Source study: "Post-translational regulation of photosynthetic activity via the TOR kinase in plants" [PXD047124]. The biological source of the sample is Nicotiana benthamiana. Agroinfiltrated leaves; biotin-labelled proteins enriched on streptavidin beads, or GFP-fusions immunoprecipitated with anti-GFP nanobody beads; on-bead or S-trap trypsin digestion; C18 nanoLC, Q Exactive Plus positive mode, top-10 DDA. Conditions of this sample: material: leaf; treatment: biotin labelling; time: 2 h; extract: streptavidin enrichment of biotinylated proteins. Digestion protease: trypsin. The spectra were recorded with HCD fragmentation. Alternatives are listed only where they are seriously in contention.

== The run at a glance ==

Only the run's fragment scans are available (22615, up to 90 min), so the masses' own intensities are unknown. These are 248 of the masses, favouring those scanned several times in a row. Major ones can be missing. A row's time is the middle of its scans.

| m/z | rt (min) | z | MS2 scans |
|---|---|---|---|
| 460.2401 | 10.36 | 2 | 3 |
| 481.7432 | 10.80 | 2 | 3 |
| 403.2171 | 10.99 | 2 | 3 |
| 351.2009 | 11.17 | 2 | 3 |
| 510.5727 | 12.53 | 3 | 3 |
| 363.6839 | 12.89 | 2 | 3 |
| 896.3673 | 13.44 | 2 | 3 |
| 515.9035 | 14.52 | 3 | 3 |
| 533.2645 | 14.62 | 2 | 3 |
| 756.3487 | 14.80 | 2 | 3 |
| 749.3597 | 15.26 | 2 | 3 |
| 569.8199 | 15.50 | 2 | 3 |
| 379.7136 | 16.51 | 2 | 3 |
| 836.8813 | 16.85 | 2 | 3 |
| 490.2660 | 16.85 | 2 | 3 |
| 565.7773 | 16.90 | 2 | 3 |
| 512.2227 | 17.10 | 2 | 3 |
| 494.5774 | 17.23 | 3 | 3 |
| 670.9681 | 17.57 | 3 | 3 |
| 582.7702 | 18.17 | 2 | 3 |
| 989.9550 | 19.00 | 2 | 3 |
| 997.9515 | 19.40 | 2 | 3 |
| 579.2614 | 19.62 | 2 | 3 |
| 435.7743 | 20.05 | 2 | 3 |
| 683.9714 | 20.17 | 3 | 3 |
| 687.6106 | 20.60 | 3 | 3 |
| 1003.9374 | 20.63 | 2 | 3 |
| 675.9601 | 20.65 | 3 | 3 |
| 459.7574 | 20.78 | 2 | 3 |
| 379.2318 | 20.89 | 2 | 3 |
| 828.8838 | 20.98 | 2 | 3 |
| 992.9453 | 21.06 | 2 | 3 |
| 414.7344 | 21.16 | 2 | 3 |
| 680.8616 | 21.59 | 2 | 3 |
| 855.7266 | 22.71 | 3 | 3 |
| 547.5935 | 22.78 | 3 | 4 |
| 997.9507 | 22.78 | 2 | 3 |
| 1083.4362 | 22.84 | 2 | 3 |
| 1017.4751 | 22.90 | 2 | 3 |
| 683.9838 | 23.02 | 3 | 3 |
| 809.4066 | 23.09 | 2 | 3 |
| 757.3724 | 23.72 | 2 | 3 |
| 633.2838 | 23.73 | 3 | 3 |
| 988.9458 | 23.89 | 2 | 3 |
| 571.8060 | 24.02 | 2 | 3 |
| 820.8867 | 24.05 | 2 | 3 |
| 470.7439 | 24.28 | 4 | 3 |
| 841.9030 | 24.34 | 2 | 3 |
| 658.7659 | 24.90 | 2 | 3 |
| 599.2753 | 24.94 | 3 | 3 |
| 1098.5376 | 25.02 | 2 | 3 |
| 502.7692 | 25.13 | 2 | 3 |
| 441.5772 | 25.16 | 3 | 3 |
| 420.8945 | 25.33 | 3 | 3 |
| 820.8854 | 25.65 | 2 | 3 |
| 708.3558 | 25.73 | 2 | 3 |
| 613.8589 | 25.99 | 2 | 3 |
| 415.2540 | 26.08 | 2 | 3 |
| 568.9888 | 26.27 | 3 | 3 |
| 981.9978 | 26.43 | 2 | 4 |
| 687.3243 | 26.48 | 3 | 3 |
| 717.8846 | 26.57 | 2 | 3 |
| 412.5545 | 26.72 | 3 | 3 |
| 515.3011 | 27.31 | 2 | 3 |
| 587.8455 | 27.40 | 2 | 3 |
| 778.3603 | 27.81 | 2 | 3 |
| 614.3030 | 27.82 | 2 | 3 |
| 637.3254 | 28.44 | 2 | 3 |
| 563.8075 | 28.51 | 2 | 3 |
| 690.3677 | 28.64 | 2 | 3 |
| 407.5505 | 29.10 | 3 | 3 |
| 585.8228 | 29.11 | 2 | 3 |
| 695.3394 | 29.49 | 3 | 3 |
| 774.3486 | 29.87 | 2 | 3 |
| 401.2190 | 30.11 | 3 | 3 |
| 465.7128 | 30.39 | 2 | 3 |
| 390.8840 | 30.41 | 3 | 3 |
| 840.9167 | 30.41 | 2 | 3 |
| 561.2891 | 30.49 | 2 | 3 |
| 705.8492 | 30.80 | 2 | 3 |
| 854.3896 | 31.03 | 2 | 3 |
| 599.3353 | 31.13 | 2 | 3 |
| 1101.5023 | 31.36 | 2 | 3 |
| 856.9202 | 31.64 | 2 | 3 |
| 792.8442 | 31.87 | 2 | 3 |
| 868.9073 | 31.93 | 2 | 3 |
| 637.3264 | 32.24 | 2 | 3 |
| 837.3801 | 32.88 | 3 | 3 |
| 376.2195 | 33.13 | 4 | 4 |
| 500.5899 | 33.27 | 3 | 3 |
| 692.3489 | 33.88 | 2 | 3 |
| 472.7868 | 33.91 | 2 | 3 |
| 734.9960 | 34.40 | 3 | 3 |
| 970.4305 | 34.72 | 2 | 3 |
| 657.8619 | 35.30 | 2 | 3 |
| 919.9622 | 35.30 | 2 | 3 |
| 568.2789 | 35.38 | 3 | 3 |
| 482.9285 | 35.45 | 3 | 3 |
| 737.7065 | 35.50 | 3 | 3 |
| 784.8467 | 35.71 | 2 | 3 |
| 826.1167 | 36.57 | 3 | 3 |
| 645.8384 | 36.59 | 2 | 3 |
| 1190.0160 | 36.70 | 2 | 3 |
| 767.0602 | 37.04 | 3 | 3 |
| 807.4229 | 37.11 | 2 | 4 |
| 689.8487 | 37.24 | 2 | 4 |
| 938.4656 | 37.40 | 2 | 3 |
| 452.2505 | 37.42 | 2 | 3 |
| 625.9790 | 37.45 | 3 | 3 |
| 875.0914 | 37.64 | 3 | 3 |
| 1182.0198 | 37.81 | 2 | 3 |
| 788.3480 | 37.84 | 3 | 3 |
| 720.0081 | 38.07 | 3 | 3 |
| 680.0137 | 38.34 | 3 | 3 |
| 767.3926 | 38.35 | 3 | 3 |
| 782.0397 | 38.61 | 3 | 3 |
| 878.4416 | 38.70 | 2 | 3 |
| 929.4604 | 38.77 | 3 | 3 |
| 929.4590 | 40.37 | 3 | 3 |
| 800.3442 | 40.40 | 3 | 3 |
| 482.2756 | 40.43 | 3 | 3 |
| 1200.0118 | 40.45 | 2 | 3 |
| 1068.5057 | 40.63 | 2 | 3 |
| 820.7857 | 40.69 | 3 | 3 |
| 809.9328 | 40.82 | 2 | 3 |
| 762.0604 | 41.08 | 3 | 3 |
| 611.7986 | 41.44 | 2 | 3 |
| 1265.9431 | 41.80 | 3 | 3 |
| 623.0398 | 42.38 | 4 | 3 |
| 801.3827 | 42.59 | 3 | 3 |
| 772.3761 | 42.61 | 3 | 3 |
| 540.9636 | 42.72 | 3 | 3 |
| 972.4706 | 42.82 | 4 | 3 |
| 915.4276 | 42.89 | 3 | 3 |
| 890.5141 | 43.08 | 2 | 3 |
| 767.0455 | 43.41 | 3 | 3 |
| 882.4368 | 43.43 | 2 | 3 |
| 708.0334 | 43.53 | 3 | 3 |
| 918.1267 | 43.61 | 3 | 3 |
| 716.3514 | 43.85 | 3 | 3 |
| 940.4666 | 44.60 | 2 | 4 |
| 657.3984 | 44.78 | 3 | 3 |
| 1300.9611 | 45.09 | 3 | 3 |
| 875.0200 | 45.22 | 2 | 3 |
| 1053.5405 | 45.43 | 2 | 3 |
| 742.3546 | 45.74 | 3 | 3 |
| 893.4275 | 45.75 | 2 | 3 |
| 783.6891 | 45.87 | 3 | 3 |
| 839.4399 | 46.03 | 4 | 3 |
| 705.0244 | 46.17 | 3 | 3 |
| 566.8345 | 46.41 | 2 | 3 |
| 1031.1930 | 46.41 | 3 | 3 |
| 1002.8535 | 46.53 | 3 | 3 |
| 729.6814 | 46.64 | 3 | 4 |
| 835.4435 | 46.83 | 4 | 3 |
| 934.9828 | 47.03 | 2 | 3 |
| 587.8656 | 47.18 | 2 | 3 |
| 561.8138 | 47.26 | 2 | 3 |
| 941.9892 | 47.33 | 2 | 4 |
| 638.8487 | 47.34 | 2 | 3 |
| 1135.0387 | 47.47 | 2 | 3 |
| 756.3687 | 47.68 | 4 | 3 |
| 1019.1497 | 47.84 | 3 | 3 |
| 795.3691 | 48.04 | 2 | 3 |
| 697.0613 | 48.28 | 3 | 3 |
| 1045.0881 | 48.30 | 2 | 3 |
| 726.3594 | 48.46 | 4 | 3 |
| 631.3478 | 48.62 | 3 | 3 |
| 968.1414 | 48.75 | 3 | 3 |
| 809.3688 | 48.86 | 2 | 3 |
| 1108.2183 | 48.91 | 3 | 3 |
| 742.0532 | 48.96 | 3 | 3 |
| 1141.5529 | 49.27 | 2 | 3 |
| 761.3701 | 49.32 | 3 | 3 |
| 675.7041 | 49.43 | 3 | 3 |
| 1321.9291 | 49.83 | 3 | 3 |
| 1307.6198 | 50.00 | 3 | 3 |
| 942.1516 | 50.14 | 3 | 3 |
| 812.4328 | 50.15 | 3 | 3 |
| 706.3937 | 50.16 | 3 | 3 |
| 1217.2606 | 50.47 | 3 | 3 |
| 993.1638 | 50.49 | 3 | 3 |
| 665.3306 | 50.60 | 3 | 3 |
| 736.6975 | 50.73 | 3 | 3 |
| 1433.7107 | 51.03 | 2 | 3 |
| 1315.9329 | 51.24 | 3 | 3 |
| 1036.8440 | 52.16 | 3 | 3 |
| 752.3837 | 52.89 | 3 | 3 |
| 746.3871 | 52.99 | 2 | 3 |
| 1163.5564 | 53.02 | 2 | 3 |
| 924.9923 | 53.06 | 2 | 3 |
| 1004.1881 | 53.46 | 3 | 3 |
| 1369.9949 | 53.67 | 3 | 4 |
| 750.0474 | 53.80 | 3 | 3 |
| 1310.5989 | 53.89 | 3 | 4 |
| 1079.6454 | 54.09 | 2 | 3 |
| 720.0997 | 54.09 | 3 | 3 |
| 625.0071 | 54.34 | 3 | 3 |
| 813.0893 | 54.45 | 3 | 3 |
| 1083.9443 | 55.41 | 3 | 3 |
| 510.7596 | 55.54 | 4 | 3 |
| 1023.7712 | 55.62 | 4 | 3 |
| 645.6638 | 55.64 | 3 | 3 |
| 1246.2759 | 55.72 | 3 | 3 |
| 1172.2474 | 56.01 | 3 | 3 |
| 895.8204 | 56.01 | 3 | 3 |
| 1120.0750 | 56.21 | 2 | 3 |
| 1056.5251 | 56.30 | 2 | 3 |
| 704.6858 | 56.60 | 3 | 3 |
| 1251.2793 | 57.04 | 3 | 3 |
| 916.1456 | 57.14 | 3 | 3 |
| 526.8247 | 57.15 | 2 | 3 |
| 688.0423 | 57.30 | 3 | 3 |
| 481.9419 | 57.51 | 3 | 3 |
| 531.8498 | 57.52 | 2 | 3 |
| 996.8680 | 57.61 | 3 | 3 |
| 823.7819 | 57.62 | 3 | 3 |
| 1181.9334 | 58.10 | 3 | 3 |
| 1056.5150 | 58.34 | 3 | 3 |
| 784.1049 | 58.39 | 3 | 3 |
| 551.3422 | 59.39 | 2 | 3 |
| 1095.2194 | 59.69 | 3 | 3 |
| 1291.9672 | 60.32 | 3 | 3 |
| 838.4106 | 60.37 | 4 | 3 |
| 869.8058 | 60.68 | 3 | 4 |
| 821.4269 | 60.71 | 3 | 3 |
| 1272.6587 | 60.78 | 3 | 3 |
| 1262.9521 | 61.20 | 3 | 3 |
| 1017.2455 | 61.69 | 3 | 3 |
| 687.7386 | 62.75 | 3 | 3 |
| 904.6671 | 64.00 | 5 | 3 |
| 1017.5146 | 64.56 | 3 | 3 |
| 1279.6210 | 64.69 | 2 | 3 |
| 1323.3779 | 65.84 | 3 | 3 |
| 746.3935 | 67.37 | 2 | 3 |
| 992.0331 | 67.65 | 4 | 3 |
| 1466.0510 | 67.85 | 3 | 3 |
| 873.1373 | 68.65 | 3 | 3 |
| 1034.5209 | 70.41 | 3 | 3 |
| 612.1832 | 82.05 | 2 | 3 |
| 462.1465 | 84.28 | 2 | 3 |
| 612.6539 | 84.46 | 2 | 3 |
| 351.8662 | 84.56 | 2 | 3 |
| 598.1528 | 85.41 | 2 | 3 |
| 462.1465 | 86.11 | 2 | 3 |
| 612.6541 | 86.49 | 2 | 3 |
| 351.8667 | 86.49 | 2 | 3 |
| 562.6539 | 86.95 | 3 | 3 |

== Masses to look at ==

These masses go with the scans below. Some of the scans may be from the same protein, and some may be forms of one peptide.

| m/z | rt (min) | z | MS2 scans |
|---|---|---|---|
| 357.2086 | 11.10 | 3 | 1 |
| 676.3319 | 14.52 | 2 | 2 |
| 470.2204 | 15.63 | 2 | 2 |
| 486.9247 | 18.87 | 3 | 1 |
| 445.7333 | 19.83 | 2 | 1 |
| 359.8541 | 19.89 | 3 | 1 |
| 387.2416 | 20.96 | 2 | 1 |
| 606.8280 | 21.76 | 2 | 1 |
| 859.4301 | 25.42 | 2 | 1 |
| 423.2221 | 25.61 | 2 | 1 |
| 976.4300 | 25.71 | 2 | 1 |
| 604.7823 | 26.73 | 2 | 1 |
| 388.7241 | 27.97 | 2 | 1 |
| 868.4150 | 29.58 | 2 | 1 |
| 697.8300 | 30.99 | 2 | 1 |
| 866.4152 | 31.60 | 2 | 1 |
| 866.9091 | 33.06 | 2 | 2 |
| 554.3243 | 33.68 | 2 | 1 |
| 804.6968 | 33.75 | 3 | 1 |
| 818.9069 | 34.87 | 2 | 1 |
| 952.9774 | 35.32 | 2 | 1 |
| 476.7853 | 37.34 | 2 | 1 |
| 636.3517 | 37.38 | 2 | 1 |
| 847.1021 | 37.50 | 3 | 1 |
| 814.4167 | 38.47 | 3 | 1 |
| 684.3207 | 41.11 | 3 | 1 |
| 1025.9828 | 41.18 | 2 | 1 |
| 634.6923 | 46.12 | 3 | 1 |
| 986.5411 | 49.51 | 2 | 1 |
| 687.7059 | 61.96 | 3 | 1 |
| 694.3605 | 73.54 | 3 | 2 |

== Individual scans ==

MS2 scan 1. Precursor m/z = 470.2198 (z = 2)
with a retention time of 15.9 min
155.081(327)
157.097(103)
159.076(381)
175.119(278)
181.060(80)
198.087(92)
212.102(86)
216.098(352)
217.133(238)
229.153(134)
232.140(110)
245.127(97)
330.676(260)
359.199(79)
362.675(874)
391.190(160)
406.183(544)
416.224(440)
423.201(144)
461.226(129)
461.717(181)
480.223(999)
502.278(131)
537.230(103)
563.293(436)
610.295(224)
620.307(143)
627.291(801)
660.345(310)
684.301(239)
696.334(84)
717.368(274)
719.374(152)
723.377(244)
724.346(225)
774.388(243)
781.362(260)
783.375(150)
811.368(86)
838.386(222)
Candidate: TGGPFGTM[Oxidation]R (confidence 0.99)
Peak identities: 155.08 -> internal GP; 159.08 -> b2; 175.12 -> y1; 198.09 -> b3-H2O; 212.10 -> internal GGP; 216.10 -> b3; 217.13 -> internal PF-CO; 245.13 -> internal PF; 330.68 -> y6-CH4SO++; 362.68 -> y6++; 391.19 -> y7++; 416.22 -> y4-CH4SO; 423.20 -> y3; 480.22 -> y4; 563.29 -> y5-CH4SO; 627.29 -> y5; 660.35 -> y6-CH4SO; 717.37 -> y7-CH4SO; 724.35 -> y6; 774.39 -> y8-CH4SO; 781.36 -> y7; 838.39 -> y8

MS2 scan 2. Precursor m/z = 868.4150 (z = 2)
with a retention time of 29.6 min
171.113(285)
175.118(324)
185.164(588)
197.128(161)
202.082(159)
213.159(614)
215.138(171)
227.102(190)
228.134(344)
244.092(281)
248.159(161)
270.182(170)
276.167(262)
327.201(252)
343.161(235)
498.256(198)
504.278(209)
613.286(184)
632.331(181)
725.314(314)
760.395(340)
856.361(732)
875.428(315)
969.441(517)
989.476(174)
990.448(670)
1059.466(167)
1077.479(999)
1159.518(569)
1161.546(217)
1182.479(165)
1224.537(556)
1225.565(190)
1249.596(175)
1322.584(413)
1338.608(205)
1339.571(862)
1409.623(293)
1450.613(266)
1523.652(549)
Candidate: VLNSYW[Trp->Kynurenin]INEDSTYK (confidence 0.90)
Peak identities: 185.16 -> a2; 213.16 -> b2; 327.20 -> b3; 498.26 -> y4; 613.29 -> y5; 856.36 -> y7; 969.44 -> y8; 1159.52 -> y9; 1322.58 -> y10; 1409.62 -> y11; 1523.65 -> y12

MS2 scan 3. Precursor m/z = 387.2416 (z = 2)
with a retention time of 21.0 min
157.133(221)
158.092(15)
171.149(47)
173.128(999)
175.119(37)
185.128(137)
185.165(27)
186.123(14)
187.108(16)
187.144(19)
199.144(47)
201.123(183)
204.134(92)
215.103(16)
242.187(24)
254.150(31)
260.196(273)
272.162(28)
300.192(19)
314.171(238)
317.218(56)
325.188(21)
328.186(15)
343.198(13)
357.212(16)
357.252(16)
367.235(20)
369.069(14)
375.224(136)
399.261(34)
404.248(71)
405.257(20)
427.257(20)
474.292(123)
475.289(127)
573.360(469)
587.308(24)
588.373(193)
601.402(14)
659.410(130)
Candidate: SIVVDLK (confidence 0.90)
Peak identities: 171.15 -> internal VV-CO; 173.13 -> a2; 187.11 -> internal VD-CO; 199.14 -> internal VV; 201.12 -> b2; 215.10 -> internal VD; 242.19 -> y2-H2O; 260.20 -> y2; 300.19 -> b3; 314.17 -> internal VVD; 328.19 -> internal VDL; 357.21 -> y3-H2O; 375.22 -> y3; 399.26 -> b4; 427.26 -> internal IVVD; 474.29 -> y4; 573.36 -> y5

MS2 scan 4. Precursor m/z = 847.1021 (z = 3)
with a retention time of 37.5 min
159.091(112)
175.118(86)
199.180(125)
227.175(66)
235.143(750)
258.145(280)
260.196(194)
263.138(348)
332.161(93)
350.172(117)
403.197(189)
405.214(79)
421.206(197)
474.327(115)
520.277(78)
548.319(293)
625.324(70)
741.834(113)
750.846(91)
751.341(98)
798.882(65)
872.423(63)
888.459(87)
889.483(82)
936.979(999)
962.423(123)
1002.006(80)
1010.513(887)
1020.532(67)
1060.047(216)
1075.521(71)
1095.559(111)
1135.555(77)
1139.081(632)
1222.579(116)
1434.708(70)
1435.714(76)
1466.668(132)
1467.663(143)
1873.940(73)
Candidate: YVSAVFPTGTEELRGDEVDTIIK (confidence 0.90)
Peak identities: 199.18 -> internal II-CO; 227.18 -> internal II; 235.14 -> a2; 258.15 -> internal VSA; 260.20 -> y2; 263.14 -> b2; 332.16 -> b3-H2O; 350.17 -> b3; 403.20 -> b4-H2O; 405.21 -> internal SAVF; 421.21 -> b4; 474.33 -> y4; 520.28 -> b5; 888.46 -> y16++; 936.98 -> y17++; 1002.01 -> y18-NH3++; 1010.51 -> y18++; 1060.05 -> y19++; 1095.56 -> y20++; 1139.08 -> y21++

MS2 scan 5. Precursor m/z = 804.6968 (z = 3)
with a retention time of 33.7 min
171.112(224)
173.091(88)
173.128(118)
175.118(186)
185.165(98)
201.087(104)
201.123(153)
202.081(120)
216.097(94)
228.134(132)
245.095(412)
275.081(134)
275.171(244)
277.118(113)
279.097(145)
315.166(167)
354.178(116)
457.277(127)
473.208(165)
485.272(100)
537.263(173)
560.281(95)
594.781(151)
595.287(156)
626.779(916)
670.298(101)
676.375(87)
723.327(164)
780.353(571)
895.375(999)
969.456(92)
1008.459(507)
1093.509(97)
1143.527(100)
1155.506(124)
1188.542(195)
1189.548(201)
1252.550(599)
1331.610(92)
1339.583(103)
Candidate: GLSGGLNSLNC[Carbamidomethyl]SPM[Oxidation]IDGGEFDGAK (confidence 0.98)
Peak identities: 171.11 -> b2; 201.12 -> y2-NH3; 202.08 -> internal NS; 228.13 -> internal LN; 245.10 -> internal PM[Oxidation]; 275.08 -> internal NC[Carbamidomethyl]; 275.17 -> y3; 277.12 -> internal EF; 315.17 -> b4; 354.18 -> b5-H2O; 457.28 -> a6; 473.21 -> internal PM[Oxidation]ID; 485.27 -> b6; 537.26 -> y5; 594.78 -> y12-CH4SO++; 595.29 -> y12-CH4SO++ M+1; 626.78 -> y12++; 670.30 -> y13++; 723.33 -> y7; 780.35 -> y8; 895.38 -> y9; 1008.46 -> y10; 1143.53 -> b12-NH3; 1155.51 -> y11; 1252.55 -> y12; 1339.58 -> y13

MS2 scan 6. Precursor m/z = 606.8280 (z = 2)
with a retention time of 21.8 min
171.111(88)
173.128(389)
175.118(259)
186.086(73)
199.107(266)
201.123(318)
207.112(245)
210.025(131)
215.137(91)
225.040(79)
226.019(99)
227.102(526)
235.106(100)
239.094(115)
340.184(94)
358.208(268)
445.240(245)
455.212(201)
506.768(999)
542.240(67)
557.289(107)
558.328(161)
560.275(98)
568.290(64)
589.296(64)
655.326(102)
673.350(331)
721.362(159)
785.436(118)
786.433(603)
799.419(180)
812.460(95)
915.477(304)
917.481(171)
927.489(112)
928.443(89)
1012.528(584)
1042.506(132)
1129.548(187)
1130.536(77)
Candidate: VTPEIDISPNK (confidence 0.99)
Peak identities: 171.11 -> internal TP-CO; 173.13 -> a2; 199.11 -> internal TP; 201.12 -> b2; 227.10 -> internal PE; 340.18 -> internal PEI; 358.21 -> y3; 445.24 -> y4; 455.21 -> internal PEID; 506.77 -> y9++; 557.29 -> y10++; 558.33 -> y5; 655.33 -> b6; 673.35 -> y6; 786.43 -> y7; 915.48 -> y8; 1012.53 -> y9

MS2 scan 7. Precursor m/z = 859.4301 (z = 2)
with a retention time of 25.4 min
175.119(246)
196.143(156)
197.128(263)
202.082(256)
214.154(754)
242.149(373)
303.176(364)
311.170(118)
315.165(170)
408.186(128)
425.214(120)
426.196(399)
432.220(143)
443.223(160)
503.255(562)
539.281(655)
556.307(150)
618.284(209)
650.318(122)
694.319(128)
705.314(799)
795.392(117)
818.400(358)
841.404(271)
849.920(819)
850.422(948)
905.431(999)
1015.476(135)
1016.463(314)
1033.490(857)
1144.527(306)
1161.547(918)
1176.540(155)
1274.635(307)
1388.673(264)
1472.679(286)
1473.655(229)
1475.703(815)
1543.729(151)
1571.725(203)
Candidate: QISNLQQSISDAEQR selected as M+1 (confidence 0.90)
Peak identities: 175.12 -> y1; 202.08 -> internal SN; 214.15 -> a2; 242.15 -> b2; 303.18 -> y2; 311.17 -> b3-H2O; 315.17 -> internal ISN; 425.21 -> b4-H2O; 426.20 -> b4-NH3; 432.22 -> y3; 443.22 -> b4; 503.26 -> y4; 539.28 -> b5-NH3; 556.31 -> b5; 618.28 -> y5; 705.31 -> y6; 795.39 -> b7-NH3; 818.40 -> y7; 849.92 -> prec-H2O++; 850.42 -> prec-NH3++; 905.43 -> y8; 1015.48 -> y9-H2O; 1016.46 -> y9-NH3; 1033.49 -> y9; 1144.53 -> y10-NH3; 1161.55 -> y10; 1274.64 -> y11; 1388.67 -> y12; 1475.70 -> y13

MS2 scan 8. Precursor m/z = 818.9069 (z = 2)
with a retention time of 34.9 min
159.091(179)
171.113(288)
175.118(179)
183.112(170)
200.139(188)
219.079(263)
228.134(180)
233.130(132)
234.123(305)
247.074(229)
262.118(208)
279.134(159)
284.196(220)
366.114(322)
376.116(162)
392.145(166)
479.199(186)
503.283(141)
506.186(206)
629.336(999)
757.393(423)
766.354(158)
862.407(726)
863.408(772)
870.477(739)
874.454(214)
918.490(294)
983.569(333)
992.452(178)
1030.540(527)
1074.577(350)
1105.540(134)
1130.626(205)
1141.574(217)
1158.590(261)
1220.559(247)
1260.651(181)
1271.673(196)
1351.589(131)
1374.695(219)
Candidate: NFDEFILQPQTQR selected as M+1 (confidence 0.90)
Peak identities: 175.12 -> y1; 234.12 -> a2; 262.12 -> b2; 392.15 -> internal FDE; 503.28 -> internal EFIL; 506.19 -> b4; 629.34 -> y5; 757.39 -> y6; 870.48 -> y7; 983.57 -> y8; 1130.63 -> y9; 1374.70 -> y11

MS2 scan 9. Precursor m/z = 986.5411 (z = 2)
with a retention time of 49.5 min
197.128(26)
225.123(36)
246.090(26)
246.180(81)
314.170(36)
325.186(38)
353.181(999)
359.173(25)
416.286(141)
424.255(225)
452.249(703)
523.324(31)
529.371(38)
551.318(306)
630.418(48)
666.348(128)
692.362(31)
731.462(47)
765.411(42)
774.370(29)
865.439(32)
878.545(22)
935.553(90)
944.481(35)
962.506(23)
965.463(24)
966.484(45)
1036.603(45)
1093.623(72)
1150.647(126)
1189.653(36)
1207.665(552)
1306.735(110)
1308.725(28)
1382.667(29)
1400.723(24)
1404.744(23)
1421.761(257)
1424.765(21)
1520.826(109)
Candidate: [Gln->pyro-Glu]-QLQVVDVGGGTGFTTLGIVK (confidence 0.99)
Peak identities: 197.13 -> a2; 225.12 -> b2; 246.18 -> y2; 314.17 -> internal VVD; 325.19 -> a3; 353.18 -> b3; 416.29 -> y4; 424.26 -> a4; 452.25 -> b4; 523.32 -> a5; 529.37 -> y5; 551.32 -> b5; 630.42 -> y6; 666.35 -> b6; 731.46 -> y7; 765.41 -> b7; 935.55 -> y9; 1036.60 -> y10; 1093.62 -> y11; 1150.65 -> y12; 1189.65 -> y13-H2O; 1207.67 -> y13; 1306.74 -> y14; 1404.74 -> y15-NH3; 1421.76 -> y15; 1520.83 -> y16

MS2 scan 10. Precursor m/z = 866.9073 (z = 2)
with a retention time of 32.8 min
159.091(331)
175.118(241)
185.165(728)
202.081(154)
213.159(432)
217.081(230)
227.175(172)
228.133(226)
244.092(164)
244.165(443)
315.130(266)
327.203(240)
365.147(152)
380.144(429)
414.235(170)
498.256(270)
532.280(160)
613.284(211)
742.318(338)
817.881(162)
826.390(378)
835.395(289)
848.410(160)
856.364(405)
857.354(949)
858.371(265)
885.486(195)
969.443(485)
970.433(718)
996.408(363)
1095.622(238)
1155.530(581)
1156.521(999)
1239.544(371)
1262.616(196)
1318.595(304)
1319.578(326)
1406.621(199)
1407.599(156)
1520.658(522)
Relative to scan 2, this peptide measures about 3.02 Da lighter. The peaks in common include that scan's b2, b3, y4 and y5. Shifted by that mass: that scan's y9 to 1156.52, y10 to 1319.58, y11 to 1406.62, y12 to 1520.66.
Candidate: VLNSYWIN[Deamidated]EDSTYK (confidence 0.95)
Peak identities: 159.09 -> immonium W; 185.17 -> a2; 202.08 -> internal NS; 213.16 -> b2; 228.13 -> internal LN; 327.20 -> b3; 365.15 -> internal NSY; 414.24 -> b4; 498.26 -> y4; 613.28 -> y5; 742.32 -> y6; 857.35 -> y7; 970.43 -> y8; 1156.52 -> y9; 1319.58 -> y10; 1406.62 -> y11; 1520.66 -> y12

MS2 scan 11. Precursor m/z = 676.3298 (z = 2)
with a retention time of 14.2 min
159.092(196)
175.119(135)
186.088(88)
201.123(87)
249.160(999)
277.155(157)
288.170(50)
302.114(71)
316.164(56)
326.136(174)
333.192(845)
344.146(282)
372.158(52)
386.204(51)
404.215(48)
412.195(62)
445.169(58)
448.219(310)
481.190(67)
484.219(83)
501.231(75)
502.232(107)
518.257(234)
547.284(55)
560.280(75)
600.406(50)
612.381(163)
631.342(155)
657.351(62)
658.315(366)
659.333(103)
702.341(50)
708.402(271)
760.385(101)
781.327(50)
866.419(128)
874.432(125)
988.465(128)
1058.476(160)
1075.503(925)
Candidate: YISNNEINQEK (confidence 0.99)
Peak identities: 201.12 -> internal IS; 249.16 -> a2; 277.16 -> b2; 386.20 -> y3-H2O; 404.22 -> y3; 445.17 -> internal SNNE; 501.23 -> y4-NH3; 518.26 -> y4; 631.34 -> y5; 760.39 -> y6; 874.43 -> y7; 988.47 -> y8; 1075.50 -> y9

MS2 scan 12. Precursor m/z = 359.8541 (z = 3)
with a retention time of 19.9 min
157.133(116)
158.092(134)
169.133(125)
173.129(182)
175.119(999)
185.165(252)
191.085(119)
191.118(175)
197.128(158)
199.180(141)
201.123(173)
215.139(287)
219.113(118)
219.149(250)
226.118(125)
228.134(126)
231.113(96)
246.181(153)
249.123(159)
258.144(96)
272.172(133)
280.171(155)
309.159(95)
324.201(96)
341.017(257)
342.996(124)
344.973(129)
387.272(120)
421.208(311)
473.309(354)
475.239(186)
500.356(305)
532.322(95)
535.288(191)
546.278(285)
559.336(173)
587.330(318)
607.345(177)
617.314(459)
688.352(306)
Candidate: LEFAAAYHR (confidence 0.99)
Peak identities: 158.09 -> y1-NH3; 175.12 -> y1; 215.14 -> a2; 309.16 -> y5++; 475.24 -> y3; 546.28 -> y4; 617.31 -> y5; 688.35 -> y6

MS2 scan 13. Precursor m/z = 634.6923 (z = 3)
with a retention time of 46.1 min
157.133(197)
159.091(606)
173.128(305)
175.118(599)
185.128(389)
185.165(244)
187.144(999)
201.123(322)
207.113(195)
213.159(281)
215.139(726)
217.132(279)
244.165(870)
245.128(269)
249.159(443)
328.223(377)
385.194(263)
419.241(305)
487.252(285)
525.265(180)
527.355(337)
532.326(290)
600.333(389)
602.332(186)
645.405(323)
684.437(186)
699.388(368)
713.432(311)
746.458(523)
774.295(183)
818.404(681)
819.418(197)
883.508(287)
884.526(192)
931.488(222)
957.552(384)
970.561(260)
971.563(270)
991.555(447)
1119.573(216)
Candidate: TLLVLSGVTSLSMLQDPK (confidence 0.99)
Peak identities: 187.14 -> a2; 215.14 -> b2; 244.17 -> y2; 328.22 -> b3; 487.25 -> y4; 600.33 -> y5; 684.44 -> b7; 818.40 -> y7; 931.49 -> y8; 971.56 -> b10; 1119.57 -> y10

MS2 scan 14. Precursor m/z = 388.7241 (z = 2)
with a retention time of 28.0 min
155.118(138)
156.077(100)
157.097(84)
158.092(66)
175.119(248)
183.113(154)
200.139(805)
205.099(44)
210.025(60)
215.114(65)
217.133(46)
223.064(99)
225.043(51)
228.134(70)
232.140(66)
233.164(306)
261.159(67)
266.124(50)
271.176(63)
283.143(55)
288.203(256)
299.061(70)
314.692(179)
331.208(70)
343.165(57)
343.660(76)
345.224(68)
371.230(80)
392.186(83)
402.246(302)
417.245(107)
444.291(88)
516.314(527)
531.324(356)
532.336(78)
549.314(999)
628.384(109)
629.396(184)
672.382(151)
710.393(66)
Candidate: NIFGLGR (confidence 0.99)
Peak identities: 158.09 -> y1-NH3; 175.12 -> y1; 200.14 -> a2; 205.10 -> internal FG; 215.11 -> y2-NH3; 228.13 -> b2; 232.14 -> y2; 233.16 -> internal IF-CO; 261.16 -> internal IF; 345.22 -> y3; 402.25 -> y4; 549.31 -> y5

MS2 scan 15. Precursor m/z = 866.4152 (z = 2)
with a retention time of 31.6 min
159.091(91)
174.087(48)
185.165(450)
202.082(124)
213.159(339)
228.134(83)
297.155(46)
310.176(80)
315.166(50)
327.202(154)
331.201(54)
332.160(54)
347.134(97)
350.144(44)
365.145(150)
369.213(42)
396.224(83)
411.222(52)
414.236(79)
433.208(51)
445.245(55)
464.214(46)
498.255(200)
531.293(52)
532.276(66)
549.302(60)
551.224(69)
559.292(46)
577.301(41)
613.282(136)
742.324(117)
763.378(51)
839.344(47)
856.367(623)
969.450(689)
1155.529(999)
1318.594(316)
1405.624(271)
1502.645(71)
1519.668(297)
Relative to scan 10, this peptide measures about 0.98 Da lighter. Shared peaks include scan 10's b2, b3, b4, y4, y5 and y6. Moved by the same mass: scan 10's y7 to 856.37, y8 to 969.45, y9 to 1155.53, y10 to 1318.59, y11 to 1405.62.
Candidate: VLNSYWINEDSTYK (confidence 0.99)
Peak identities: 159.09 -> immonium W; 174.09 -> internal NS-CO; 185.17 -> a2; 202.08 -> internal NS; 213.16 -> b2; 228.13 -> internal LN; 297.16 -> internal LNS-H2O; 310.18 -> y2; 315.17 -> internal LNS; 327.20 -> b3; 347.13 -> internal NSY-H2O; 365.15 -> internal NSY; 396.22 -> b4-H2O; 411.22 -> y3; 414.24 -> b4; 498.26 -> y4; 549.30 -> a5; 551.22 -> internal NSYW; 559.29 -> b5-H2O; 577.30 -> b5; 613.28 -> y5; 742.32 -> y6; 763.38 -> b6; 839.34 -> y7-NH3; 856.37 -> y7; 969.45 -> y8; 1155.53 -> y9; 1318.59 -> y10; 1405.62 -> y11; 1502.65 -> y12-NH3; 1519.67 -> y12

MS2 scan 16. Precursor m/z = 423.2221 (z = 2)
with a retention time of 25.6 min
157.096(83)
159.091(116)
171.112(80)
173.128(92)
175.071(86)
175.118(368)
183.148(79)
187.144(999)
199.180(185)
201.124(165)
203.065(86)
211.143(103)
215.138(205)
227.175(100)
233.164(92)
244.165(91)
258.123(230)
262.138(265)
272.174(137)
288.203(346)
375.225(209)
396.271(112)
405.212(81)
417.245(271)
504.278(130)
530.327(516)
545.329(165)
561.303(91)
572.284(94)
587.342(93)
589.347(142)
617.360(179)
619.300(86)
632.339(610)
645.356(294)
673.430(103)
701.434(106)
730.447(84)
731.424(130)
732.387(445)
Candidate: [Acetyl]-ASDLEIR (confidence 0.99)
Peak identities: 175.12 -> y1; 288.20 -> y2; 417.25 -> y3; 530.33 -> y4; 645.36 -> y5; 732.39 -> y6

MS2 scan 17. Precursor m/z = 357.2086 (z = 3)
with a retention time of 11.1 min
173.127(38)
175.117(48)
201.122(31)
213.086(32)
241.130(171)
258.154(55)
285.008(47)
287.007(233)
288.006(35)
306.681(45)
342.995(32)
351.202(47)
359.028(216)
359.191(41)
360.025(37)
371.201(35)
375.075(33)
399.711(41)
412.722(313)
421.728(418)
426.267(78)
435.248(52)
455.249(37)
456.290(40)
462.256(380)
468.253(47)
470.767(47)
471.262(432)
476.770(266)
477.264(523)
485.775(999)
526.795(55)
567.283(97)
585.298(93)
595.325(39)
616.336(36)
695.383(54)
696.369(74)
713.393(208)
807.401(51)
Candidate: VTRPTRPDK (confidence 0.99)
Peak identities: 173.13 -> a2; 201.12 -> b2; 213.09 -> internal PD; 258.15 -> y4++; 351.20 -> prec-H2O+++; 359.19 -> y3; 435.25 -> y7++; 462.26 -> b8++; 476.77 -> y8-H2O++; 477.26 -> y8-NH3++; 485.78 -> y8++; 567.28 -> internal PTRPD; 616.34 -> y5; 695.38 -> y6-H2O; 696.37 -> y6-NH3; 713.39 -> y6

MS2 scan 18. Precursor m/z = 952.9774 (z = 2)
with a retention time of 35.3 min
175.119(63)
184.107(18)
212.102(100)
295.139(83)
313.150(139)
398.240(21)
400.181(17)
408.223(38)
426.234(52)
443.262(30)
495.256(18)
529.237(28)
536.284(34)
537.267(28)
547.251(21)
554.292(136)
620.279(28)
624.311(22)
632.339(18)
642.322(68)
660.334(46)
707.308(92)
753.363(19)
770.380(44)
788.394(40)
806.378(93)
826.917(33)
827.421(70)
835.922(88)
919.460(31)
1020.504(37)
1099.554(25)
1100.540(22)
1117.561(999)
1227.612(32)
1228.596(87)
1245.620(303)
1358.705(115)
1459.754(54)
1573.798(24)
Candidate: FSPNTLQPTIVSGSWDR (confidence 0.99)
Peak identities: 175.12 -> y1; 184.11 -> internal PN-CO; 212.10 -> internal PN; 295.14 -> internal PNT-H2O; 313.15 -> internal PNT; 400.18 -> internal SPNT; 426.23 -> internal PNTL; 529.24 -> b5-H2O; 547.25 -> b5; 554.29 -> internal PNTLQ; 620.28 -> y5; 632.34 -> a6; 642.32 -> b6-H2O; 660.33 -> b6; 707.31 -> y6; 770.38 -> b7-H2O; 788.39 -> b7; 806.38 -> y7; 826.92 -> y15-H2O++; 827.42 -> y15-NH3++; 835.92 -> y15++; 919.46 -> y8; 1020.50 -> y9; 1099.55 -> y10-H2O; 1100.54 -> y10-NH3; 1117.56 -> y10; 1227.61 -> y11-H2O; 1228.60 -> y11-NH3; 1245.62 -> y11; 1358.71 -> y12; 1459.75 -> y13; 1573.80 -> y14

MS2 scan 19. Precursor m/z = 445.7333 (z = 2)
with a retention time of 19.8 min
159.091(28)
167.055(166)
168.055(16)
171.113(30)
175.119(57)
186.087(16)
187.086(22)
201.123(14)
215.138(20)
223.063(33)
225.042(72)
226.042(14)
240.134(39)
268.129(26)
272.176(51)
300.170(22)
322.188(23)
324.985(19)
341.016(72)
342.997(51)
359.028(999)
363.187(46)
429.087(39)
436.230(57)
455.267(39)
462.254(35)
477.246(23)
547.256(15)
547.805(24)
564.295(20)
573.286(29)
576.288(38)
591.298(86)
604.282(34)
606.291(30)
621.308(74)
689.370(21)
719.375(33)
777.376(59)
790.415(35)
Candidate: LWEVSEK (confidence 0.80)
Peak identities: 159.09 -> immonium W; 272.18 -> a2; 300.17 -> b2; 363.19 -> y3; 462.25 -> y4; 573.29 -> y5-H2O; 591.30 -> y5; 777.38 -> y6

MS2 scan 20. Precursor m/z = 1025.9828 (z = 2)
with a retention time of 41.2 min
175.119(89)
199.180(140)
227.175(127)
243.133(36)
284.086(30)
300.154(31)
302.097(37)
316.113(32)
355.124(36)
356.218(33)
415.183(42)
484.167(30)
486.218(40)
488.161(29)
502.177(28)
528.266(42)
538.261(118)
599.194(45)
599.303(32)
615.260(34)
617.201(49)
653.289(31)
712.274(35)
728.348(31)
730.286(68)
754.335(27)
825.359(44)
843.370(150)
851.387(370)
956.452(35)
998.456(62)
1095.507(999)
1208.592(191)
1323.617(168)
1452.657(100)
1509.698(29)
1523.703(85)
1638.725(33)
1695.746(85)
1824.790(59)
Candidate: ILEGDAEDLPFPTDTFDR (confidence 0.99)
Peak identities: 175.12 -> y1; 199.18 -> a2; 227.18 -> b2; 243.13 -> internal LE; 284.09 -> internal EGD-H2O; 300.15 -> internal LEG; 302.10 -> internal EGD; 316.11 -> internal DAE; 356.22 -> b3; 415.18 -> internal LEGD; 528.27 -> b5; 538.26 -> y4; 599.30 -> b6; 653.29 -> y5; 728.35 -> b7; 754.34 -> y6; 825.36 -> b8-H2O; 843.37 -> b8; 851.39 -> y7; 956.45 -> b9; 998.46 -> y8; 1095.51 -> y9; 1208.59 -> y10; 1323.62 -> y11; 1452.66 -> y12; 1523.70 -> y13; 1638.73 -> y14; 1695.75 -> y15; 1824.79 -> y16

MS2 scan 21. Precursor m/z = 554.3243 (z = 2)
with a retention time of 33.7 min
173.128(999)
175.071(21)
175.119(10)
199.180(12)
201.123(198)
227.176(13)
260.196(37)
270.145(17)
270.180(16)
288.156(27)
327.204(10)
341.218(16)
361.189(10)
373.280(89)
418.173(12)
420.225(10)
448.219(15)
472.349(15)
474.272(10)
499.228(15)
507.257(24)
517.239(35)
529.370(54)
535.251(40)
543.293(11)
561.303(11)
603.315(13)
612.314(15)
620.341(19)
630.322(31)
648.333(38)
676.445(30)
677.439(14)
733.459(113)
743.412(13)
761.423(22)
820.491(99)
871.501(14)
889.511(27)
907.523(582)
Candidate: SISSGFGVLLK (confidence 0.99)
Peak identities: 173.13 -> a2; 175.07 -> internal SS; 199.18 -> internal LL-CO; 201.12 -> b2; 227.18 -> internal LL; 260.20 -> y2; 270.15 -> b3-H2O; 270.18 -> internal GVL; 288.16 -> b3; 361.19 -> internal GFGV; 373.28 -> y3; 472.35 -> y4; 529.37 -> y5; 676.45 -> y6; 733.46 -> y7; 820.49 -> y8; 889.51 -> y9-H2O; 907.52 -> y9

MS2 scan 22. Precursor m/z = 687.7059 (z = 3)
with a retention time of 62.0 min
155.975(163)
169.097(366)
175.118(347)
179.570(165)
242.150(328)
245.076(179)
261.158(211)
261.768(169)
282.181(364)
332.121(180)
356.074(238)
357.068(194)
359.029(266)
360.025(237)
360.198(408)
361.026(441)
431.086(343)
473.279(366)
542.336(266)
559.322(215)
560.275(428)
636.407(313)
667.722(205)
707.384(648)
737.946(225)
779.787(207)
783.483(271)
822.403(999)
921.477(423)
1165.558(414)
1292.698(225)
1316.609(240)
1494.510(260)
Candidate: LQPAIIFIDEVDSFLGQR (confidence 0.99)
Peak identities: 169.10 -> internal PA; 175.12 -> y1; 242.15 -> b2; 245.08 -> internal DE; 261.16 -> internal IF; 282.18 -> internal PAI; 360.20 -> y3; 473.28 -> y4; 542.34 -> internal PAIIF; 636.41 -> b6; 707.38 -> y6; 783.48 -> b7; 822.40 -> y7; 921.48 -> y8; 1165.56 -> y10

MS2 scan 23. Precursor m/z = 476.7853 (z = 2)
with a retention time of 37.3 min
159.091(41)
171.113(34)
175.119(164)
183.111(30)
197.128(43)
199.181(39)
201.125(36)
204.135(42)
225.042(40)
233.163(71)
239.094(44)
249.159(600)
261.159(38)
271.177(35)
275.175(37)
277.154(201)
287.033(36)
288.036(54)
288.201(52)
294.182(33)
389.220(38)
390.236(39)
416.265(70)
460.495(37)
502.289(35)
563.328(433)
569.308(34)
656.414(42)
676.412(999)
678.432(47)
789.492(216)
Candidate: YLLFQLR (confidence 0.99)
Peak identities: 175.12 -> y1; 233.16 -> internal LF-CO; 249.16 -> a2; 261.16 -> internal LF; 271.18 -> y2-NH3; 277.15 -> b2; 288.20 -> y2; 389.22 -> internal LFQ; 390.24 -> b3; 416.27 -> y3; 563.33 -> y4; 676.41 -> y5; 789.49 -> y6

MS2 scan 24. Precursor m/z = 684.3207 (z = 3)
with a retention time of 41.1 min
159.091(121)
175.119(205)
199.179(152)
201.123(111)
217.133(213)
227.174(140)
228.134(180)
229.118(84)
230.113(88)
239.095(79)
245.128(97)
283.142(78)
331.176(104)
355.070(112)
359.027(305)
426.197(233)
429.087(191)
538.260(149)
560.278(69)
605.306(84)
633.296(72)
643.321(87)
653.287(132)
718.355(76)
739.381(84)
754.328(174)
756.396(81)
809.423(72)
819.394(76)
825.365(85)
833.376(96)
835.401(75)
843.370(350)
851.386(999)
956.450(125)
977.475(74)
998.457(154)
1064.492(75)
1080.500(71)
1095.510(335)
The same neutral mass as scan 20, at another charge and at about the same time. Shared peaks include that scan's b9, y1, y4, y5, y6, y7, y8 and y9.
Candidate: ILEGDAEDLPFPTDTFDR (confidence 0.90)
Peak identities: 175.12 -> y1; 199.18 -> a2; 201.12 -> internal DL-CO; 217.13 -> internal PF-CO; 227.17 -> b2; 229.12 -> internal DL; 245.13 -> internal PF; 426.20 -> y7++; 538.26 -> y4; 653.29 -> y5; 754.33 -> y6; 825.37 -> b8-H2O; 833.38 -> y7-H2O; 843.37 -> b8; 851.39 -> y7; 956.45 -> b9; 998.46 -> y8; 1095.51 -> y9

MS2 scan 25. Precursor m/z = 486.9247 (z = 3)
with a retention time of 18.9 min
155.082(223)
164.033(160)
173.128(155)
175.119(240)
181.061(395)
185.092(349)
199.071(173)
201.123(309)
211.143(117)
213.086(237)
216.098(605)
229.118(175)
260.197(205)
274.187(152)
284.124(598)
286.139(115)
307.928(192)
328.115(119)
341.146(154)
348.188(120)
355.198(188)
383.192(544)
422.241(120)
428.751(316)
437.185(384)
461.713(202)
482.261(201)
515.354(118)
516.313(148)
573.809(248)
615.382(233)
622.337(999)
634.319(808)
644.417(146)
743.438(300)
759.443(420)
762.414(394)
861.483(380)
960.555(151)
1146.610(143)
Candidate: SQPGEVVKPDQFK (confidence 0.99)
Peak identities: 199.07 -> b2-NH3; 216.10 -> b2; 284.12 -> internal PGE; 286.14 -> internal GEV; 341.15 -> internal PDQ; 383.19 -> internal PGEV; 422.24 -> y3; 482.26 -> internal PGEVV; 573.81 -> y10++; 622.34 -> y11++; 634.32 -> y5; 762.41 -> y6; 861.48 -> y7; 960.56 -> y8; 1146.61 -> y10

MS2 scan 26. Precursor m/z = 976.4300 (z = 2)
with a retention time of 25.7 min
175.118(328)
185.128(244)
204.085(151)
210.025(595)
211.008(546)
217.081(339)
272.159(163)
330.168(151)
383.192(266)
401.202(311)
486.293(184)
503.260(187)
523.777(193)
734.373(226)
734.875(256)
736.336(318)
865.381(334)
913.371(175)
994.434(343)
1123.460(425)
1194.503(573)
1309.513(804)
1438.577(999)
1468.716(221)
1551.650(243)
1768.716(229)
Candidate: LASEIEDAEEETTEEEK (confidence 0.99)
Peak identities: 185.13 -> b2; 217.08 -> internal SE; 272.16 -> b3; 330.17 -> internal SEI; 383.19 -> b4-H2O; 401.20 -> b4; 736.34 -> y6; 865.38 -> y7; 994.43 -> y8; 1123.46 -> y9; 1194.50 -> y10; 1309.51 -> y11; 1438.58 -> y12; 1551.65 -> y13

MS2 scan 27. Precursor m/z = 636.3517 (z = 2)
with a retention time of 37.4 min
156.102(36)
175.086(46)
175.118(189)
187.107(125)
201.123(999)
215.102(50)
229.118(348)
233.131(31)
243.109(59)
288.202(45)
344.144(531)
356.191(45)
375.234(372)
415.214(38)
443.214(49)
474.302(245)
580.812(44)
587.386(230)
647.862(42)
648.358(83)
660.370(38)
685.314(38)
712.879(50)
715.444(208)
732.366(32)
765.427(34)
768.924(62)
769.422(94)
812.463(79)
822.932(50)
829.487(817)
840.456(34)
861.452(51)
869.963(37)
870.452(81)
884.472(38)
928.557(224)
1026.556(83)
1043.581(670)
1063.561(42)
Candidate: DIDVNQLVSLR (confidence 0.99)
Peak identities: 175.12 -> y1; 187.11 -> internal VS; 201.12 -> a2; 215.10 -> internal DV; 229.12 -> b2; 243.11 -> internal NQ; 288.20 -> y2; 344.14 -> b3; 356.19 -> internal NQL; 375.23 -> y3; 415.21 -> a4; 443.21 -> b4; 474.30 -> y4; 587.39 -> y5; 685.31 -> b6; 715.44 -> y6; 812.46 -> y7-NH3; 829.49 -> y7; 928.56 -> y8; 1026.56 -> y9-NH3; 1043.58 -> y9

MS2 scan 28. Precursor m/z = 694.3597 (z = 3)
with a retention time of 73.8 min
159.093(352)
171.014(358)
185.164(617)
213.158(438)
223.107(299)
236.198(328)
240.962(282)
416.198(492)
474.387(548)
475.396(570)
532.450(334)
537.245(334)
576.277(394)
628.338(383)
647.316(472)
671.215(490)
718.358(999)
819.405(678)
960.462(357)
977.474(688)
Candidate: none found

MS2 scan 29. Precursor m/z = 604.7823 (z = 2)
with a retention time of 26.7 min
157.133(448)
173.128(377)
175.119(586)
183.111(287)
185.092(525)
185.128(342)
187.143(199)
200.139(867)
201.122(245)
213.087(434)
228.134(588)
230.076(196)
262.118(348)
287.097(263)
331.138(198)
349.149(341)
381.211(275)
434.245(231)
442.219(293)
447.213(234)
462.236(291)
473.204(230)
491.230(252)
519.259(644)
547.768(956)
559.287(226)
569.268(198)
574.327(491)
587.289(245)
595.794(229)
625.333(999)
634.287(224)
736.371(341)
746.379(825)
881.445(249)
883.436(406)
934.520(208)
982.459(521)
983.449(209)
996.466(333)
Candidate: DPDQQPFSFK (confidence 0.90)
Peak identities: 185.09 -> a2; 213.09 -> b2; 381.21 -> y3; 625.33 -> y5; 736.37 -> y6-NH3; 881.45 -> y7; 996.47 -> y8

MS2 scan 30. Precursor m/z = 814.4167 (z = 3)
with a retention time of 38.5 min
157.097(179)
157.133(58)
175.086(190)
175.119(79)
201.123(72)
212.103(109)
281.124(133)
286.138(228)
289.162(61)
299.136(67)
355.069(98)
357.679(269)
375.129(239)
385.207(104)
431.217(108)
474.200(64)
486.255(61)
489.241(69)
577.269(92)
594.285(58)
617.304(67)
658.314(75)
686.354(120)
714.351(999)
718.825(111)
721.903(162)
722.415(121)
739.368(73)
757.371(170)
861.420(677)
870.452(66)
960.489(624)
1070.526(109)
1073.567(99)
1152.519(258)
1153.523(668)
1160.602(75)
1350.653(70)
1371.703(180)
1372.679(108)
Candidate: GVEVTDGVIEAPNSIVFPQAENR (confidence 0.99)
Peak identities: 157.10 -> b2; 175.12 -> y1; 201.12 -> internal VT; 212.10 -> internal PN; 281.12 -> internal PNS-H2O; 286.14 -> b3; 289.16 -> y2; 299.14 -> internal PNS; 357.68 -> y6++; 385.21 -> b4; 431.22 -> y7++; 486.26 -> b5; 489.24 -> y4; 617.30 -> y5; 686.35 -> y12++; 714.35 -> y6; 739.37 -> b8-H2O; 757.37 -> b8; 861.42 -> y7; 870.45 -> b9; 960.49 -> y8; 1070.53 -> b11; 1073.57 -> y9; 1160.60 -> y10; 1350.65 -> b14-H2O; 1371.70 -> y12

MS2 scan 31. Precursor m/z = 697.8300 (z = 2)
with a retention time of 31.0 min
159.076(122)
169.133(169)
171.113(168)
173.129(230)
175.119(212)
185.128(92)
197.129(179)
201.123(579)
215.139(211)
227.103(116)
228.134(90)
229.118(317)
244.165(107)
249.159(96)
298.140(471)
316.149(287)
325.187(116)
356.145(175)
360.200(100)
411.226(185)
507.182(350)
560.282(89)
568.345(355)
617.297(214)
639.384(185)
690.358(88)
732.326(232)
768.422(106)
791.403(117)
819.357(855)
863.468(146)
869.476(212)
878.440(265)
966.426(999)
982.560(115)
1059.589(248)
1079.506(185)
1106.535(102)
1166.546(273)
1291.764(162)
Candidate: DLSLFSDQEQGR (confidence 0.99)
Peak identities: 175.12 -> y1; 201.12 -> a2; 229.12 -> b2; 298.14 -> b3-H2O; 316.15 -> b3; 360.20 -> y3; 411.23 -> b4-H2O; 617.30 -> y5; 732.33 -> y6; 819.36 -> y7; 966.43 -> y8; 1079.51 -> y9; 1166.55 -> y10

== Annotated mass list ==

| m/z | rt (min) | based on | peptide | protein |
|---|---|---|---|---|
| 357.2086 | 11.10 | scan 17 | VTRPTRPDK | Ribosomal protein L15 (A0A1U7W312) |
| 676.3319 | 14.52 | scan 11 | YISNNEINQEK | TIC214 |
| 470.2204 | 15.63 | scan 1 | TGGPFGTM[Oxidation]R | L-ascorbate peroxidase 1, cytosolic (A0A1U7XD90) |
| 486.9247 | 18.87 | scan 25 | SQPGEVVKPDQFK | DnaJ protein homolog (A0A1U7VD43) |
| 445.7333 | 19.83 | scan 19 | LWEVSEK (uncertain) | NADPH-protochlorophyllide oxidoreductase (A0A1U7YF67), if the peptide is right |
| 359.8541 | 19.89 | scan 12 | LEFAAAYHR | leucine--tRNA ligase (A0A1S4B7I8) |
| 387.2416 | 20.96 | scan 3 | SIVVDLK | Guanine nucleotide-binding protein subunit beta-like protein (A0A1U7WN71) |
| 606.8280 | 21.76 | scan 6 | VTPEIDISPNK | TIC214 |
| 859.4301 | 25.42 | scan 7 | QISNLQQSISDAEQR selected as M+1 | KRT1 of Homo sapiens (or a close relative), a contaminant |
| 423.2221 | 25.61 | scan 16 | [Acetyl]-ASDLEIR | SGT1 |
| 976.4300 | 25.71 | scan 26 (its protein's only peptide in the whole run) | LASEIEDAEEETTEEEK | Mitochondrial proton/calcium exchanger protein (A0A1U7V1F4) (rests on one peptide) |
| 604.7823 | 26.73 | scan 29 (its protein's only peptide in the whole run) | DPDQQPFSFK | peptidylprolyl isomerase (A0A1U7W1R6) (rests on one peptide) |
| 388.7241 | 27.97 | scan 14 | NIFGLGR | Protein TIC110, chloroplastic (A0A1U7XRZ6) |
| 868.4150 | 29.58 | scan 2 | VLNSYW[Trp->Kynurenin]INEDSTYK | Ribosomal protein L15 (A0A1U7W312) |
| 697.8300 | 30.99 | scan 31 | DLSLFSDQEQGR | TIC214 |
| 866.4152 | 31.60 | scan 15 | VLNSYWINEDSTYK | Ribosomal protein L15 (A0A1U7W312) |
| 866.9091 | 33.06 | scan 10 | VLNSYWIN[Deamidated]EDSTYK | Ribosomal protein L15 (A0A1U7W312) |
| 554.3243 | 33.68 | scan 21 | SISSGFGVLLK | Mitochondrial phosphate carrier protein 3, mitochondrial (A0A1U7YLZ0) |
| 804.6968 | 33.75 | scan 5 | GLSGGLNSLNC[Carbamidomethyl]SPM[Oxidation]IDGGEFDGAK | NADPH-protochlorophyllide oxidoreductase (A0A1U7YF67) |
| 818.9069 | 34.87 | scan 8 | NFDEFILQPQTQR selected as M+1 | TIC214 |
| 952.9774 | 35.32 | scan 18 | FSPNTLQPTIVSGSWDR | Guanine nucleotide-binding protein subunit beta-like protein (A0A1U7WN71) |
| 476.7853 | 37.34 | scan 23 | YLLFQLR | TIC214 |
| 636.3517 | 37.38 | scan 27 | DIDVNQLVSLR | Protein TIC110, chloroplastic (A0A1U7XRZ6) |
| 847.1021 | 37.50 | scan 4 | YVSAVFPTGTEELRGDEVDTIIK | Protein TIC110, chloroplastic (A0A1U7XRZ6) |
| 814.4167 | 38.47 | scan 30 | GVEVTDGVIEAPNSIVFPQAENR | ornithine carbamoyltransferase (A0A1U7Y202) |
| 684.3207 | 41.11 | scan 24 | ILEGDAEDLPFPTDTFDR | 2-methyl-6-phytyl-1,4-hydroquinone methyltransferase, chloroplastic-like (A0A1U7UX01) |
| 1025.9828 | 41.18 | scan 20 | ILEGDAEDLPFPTDTFDR | 2-methyl-6-phytyl-1,4-hydroquinone methyltransferase, chloroplastic-like (A0A1U7UX01) |
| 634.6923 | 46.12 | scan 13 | TLLVLSGVTSLSMLQDPK | Phosphoglycolate phosphatase 1A, chloroplastic (A0AC58SHY4) |
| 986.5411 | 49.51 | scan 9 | [Gln->pyro-Glu]-QLQVVDVGGGTGFTTLGIVK | 2-methyl-6-phytyl-1,4-hydroquinone methyltransferase, chloroplastic-like (A0A1U7UX01) |
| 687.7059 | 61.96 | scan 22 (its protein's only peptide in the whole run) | LQPAIIFIDEVDSFLGQR | ATPase family AAA domain-containing protein 1 (A0A1U7WFE6) (rests on one peptide) |
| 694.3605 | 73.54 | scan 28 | no label | - |

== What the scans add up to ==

- Scans 2, 10, 15 and 17: 2 peptides of Ribosomal protein L15 (LOC104219650, A0A1U7W312, Nicotiana sylvestris). These scans cover residues 39-47 and 115-128 of its 204 residues.
- Scans 3 and 18: 2 peptides of Guanine nucleotide-binding protein subunit beta-like protein (LOC104225937, A0A1U7WN71, Nicotiana sylvestris). These scans cover residues 158-174 and 267-273 of its 328 residues.
- Scans 4, 14 and 27: 3 peptides of Protein TIC110, chloroplastic (LOC104236906, A0A1U7XRZ6, Nicotiana sylvestris). These scans cover residues 66-88, 185-195 and 323-329 of its 882 residues.
- Scans 6, 8, 11, 23 and 31: 5 peptides of Protein TIC 214 (TIC214, Q3C1P6, Nicotiana sylvestris). These scans cover residues 604-615, 1106-1116, 1185-1195, 1659-1665 and 1772-1784 of its 1901 residues.
- Scans 9, 20 and 24: 2 peptides of 2-methyl-6-phytyl-1,4-hydroquinone methyltransferase, chloroplastic-like (LOC104210164, A0A1U7UX01, Nicotiana sylvestris). These scans cover residues 109-128 and 159-176 of its 335 residues.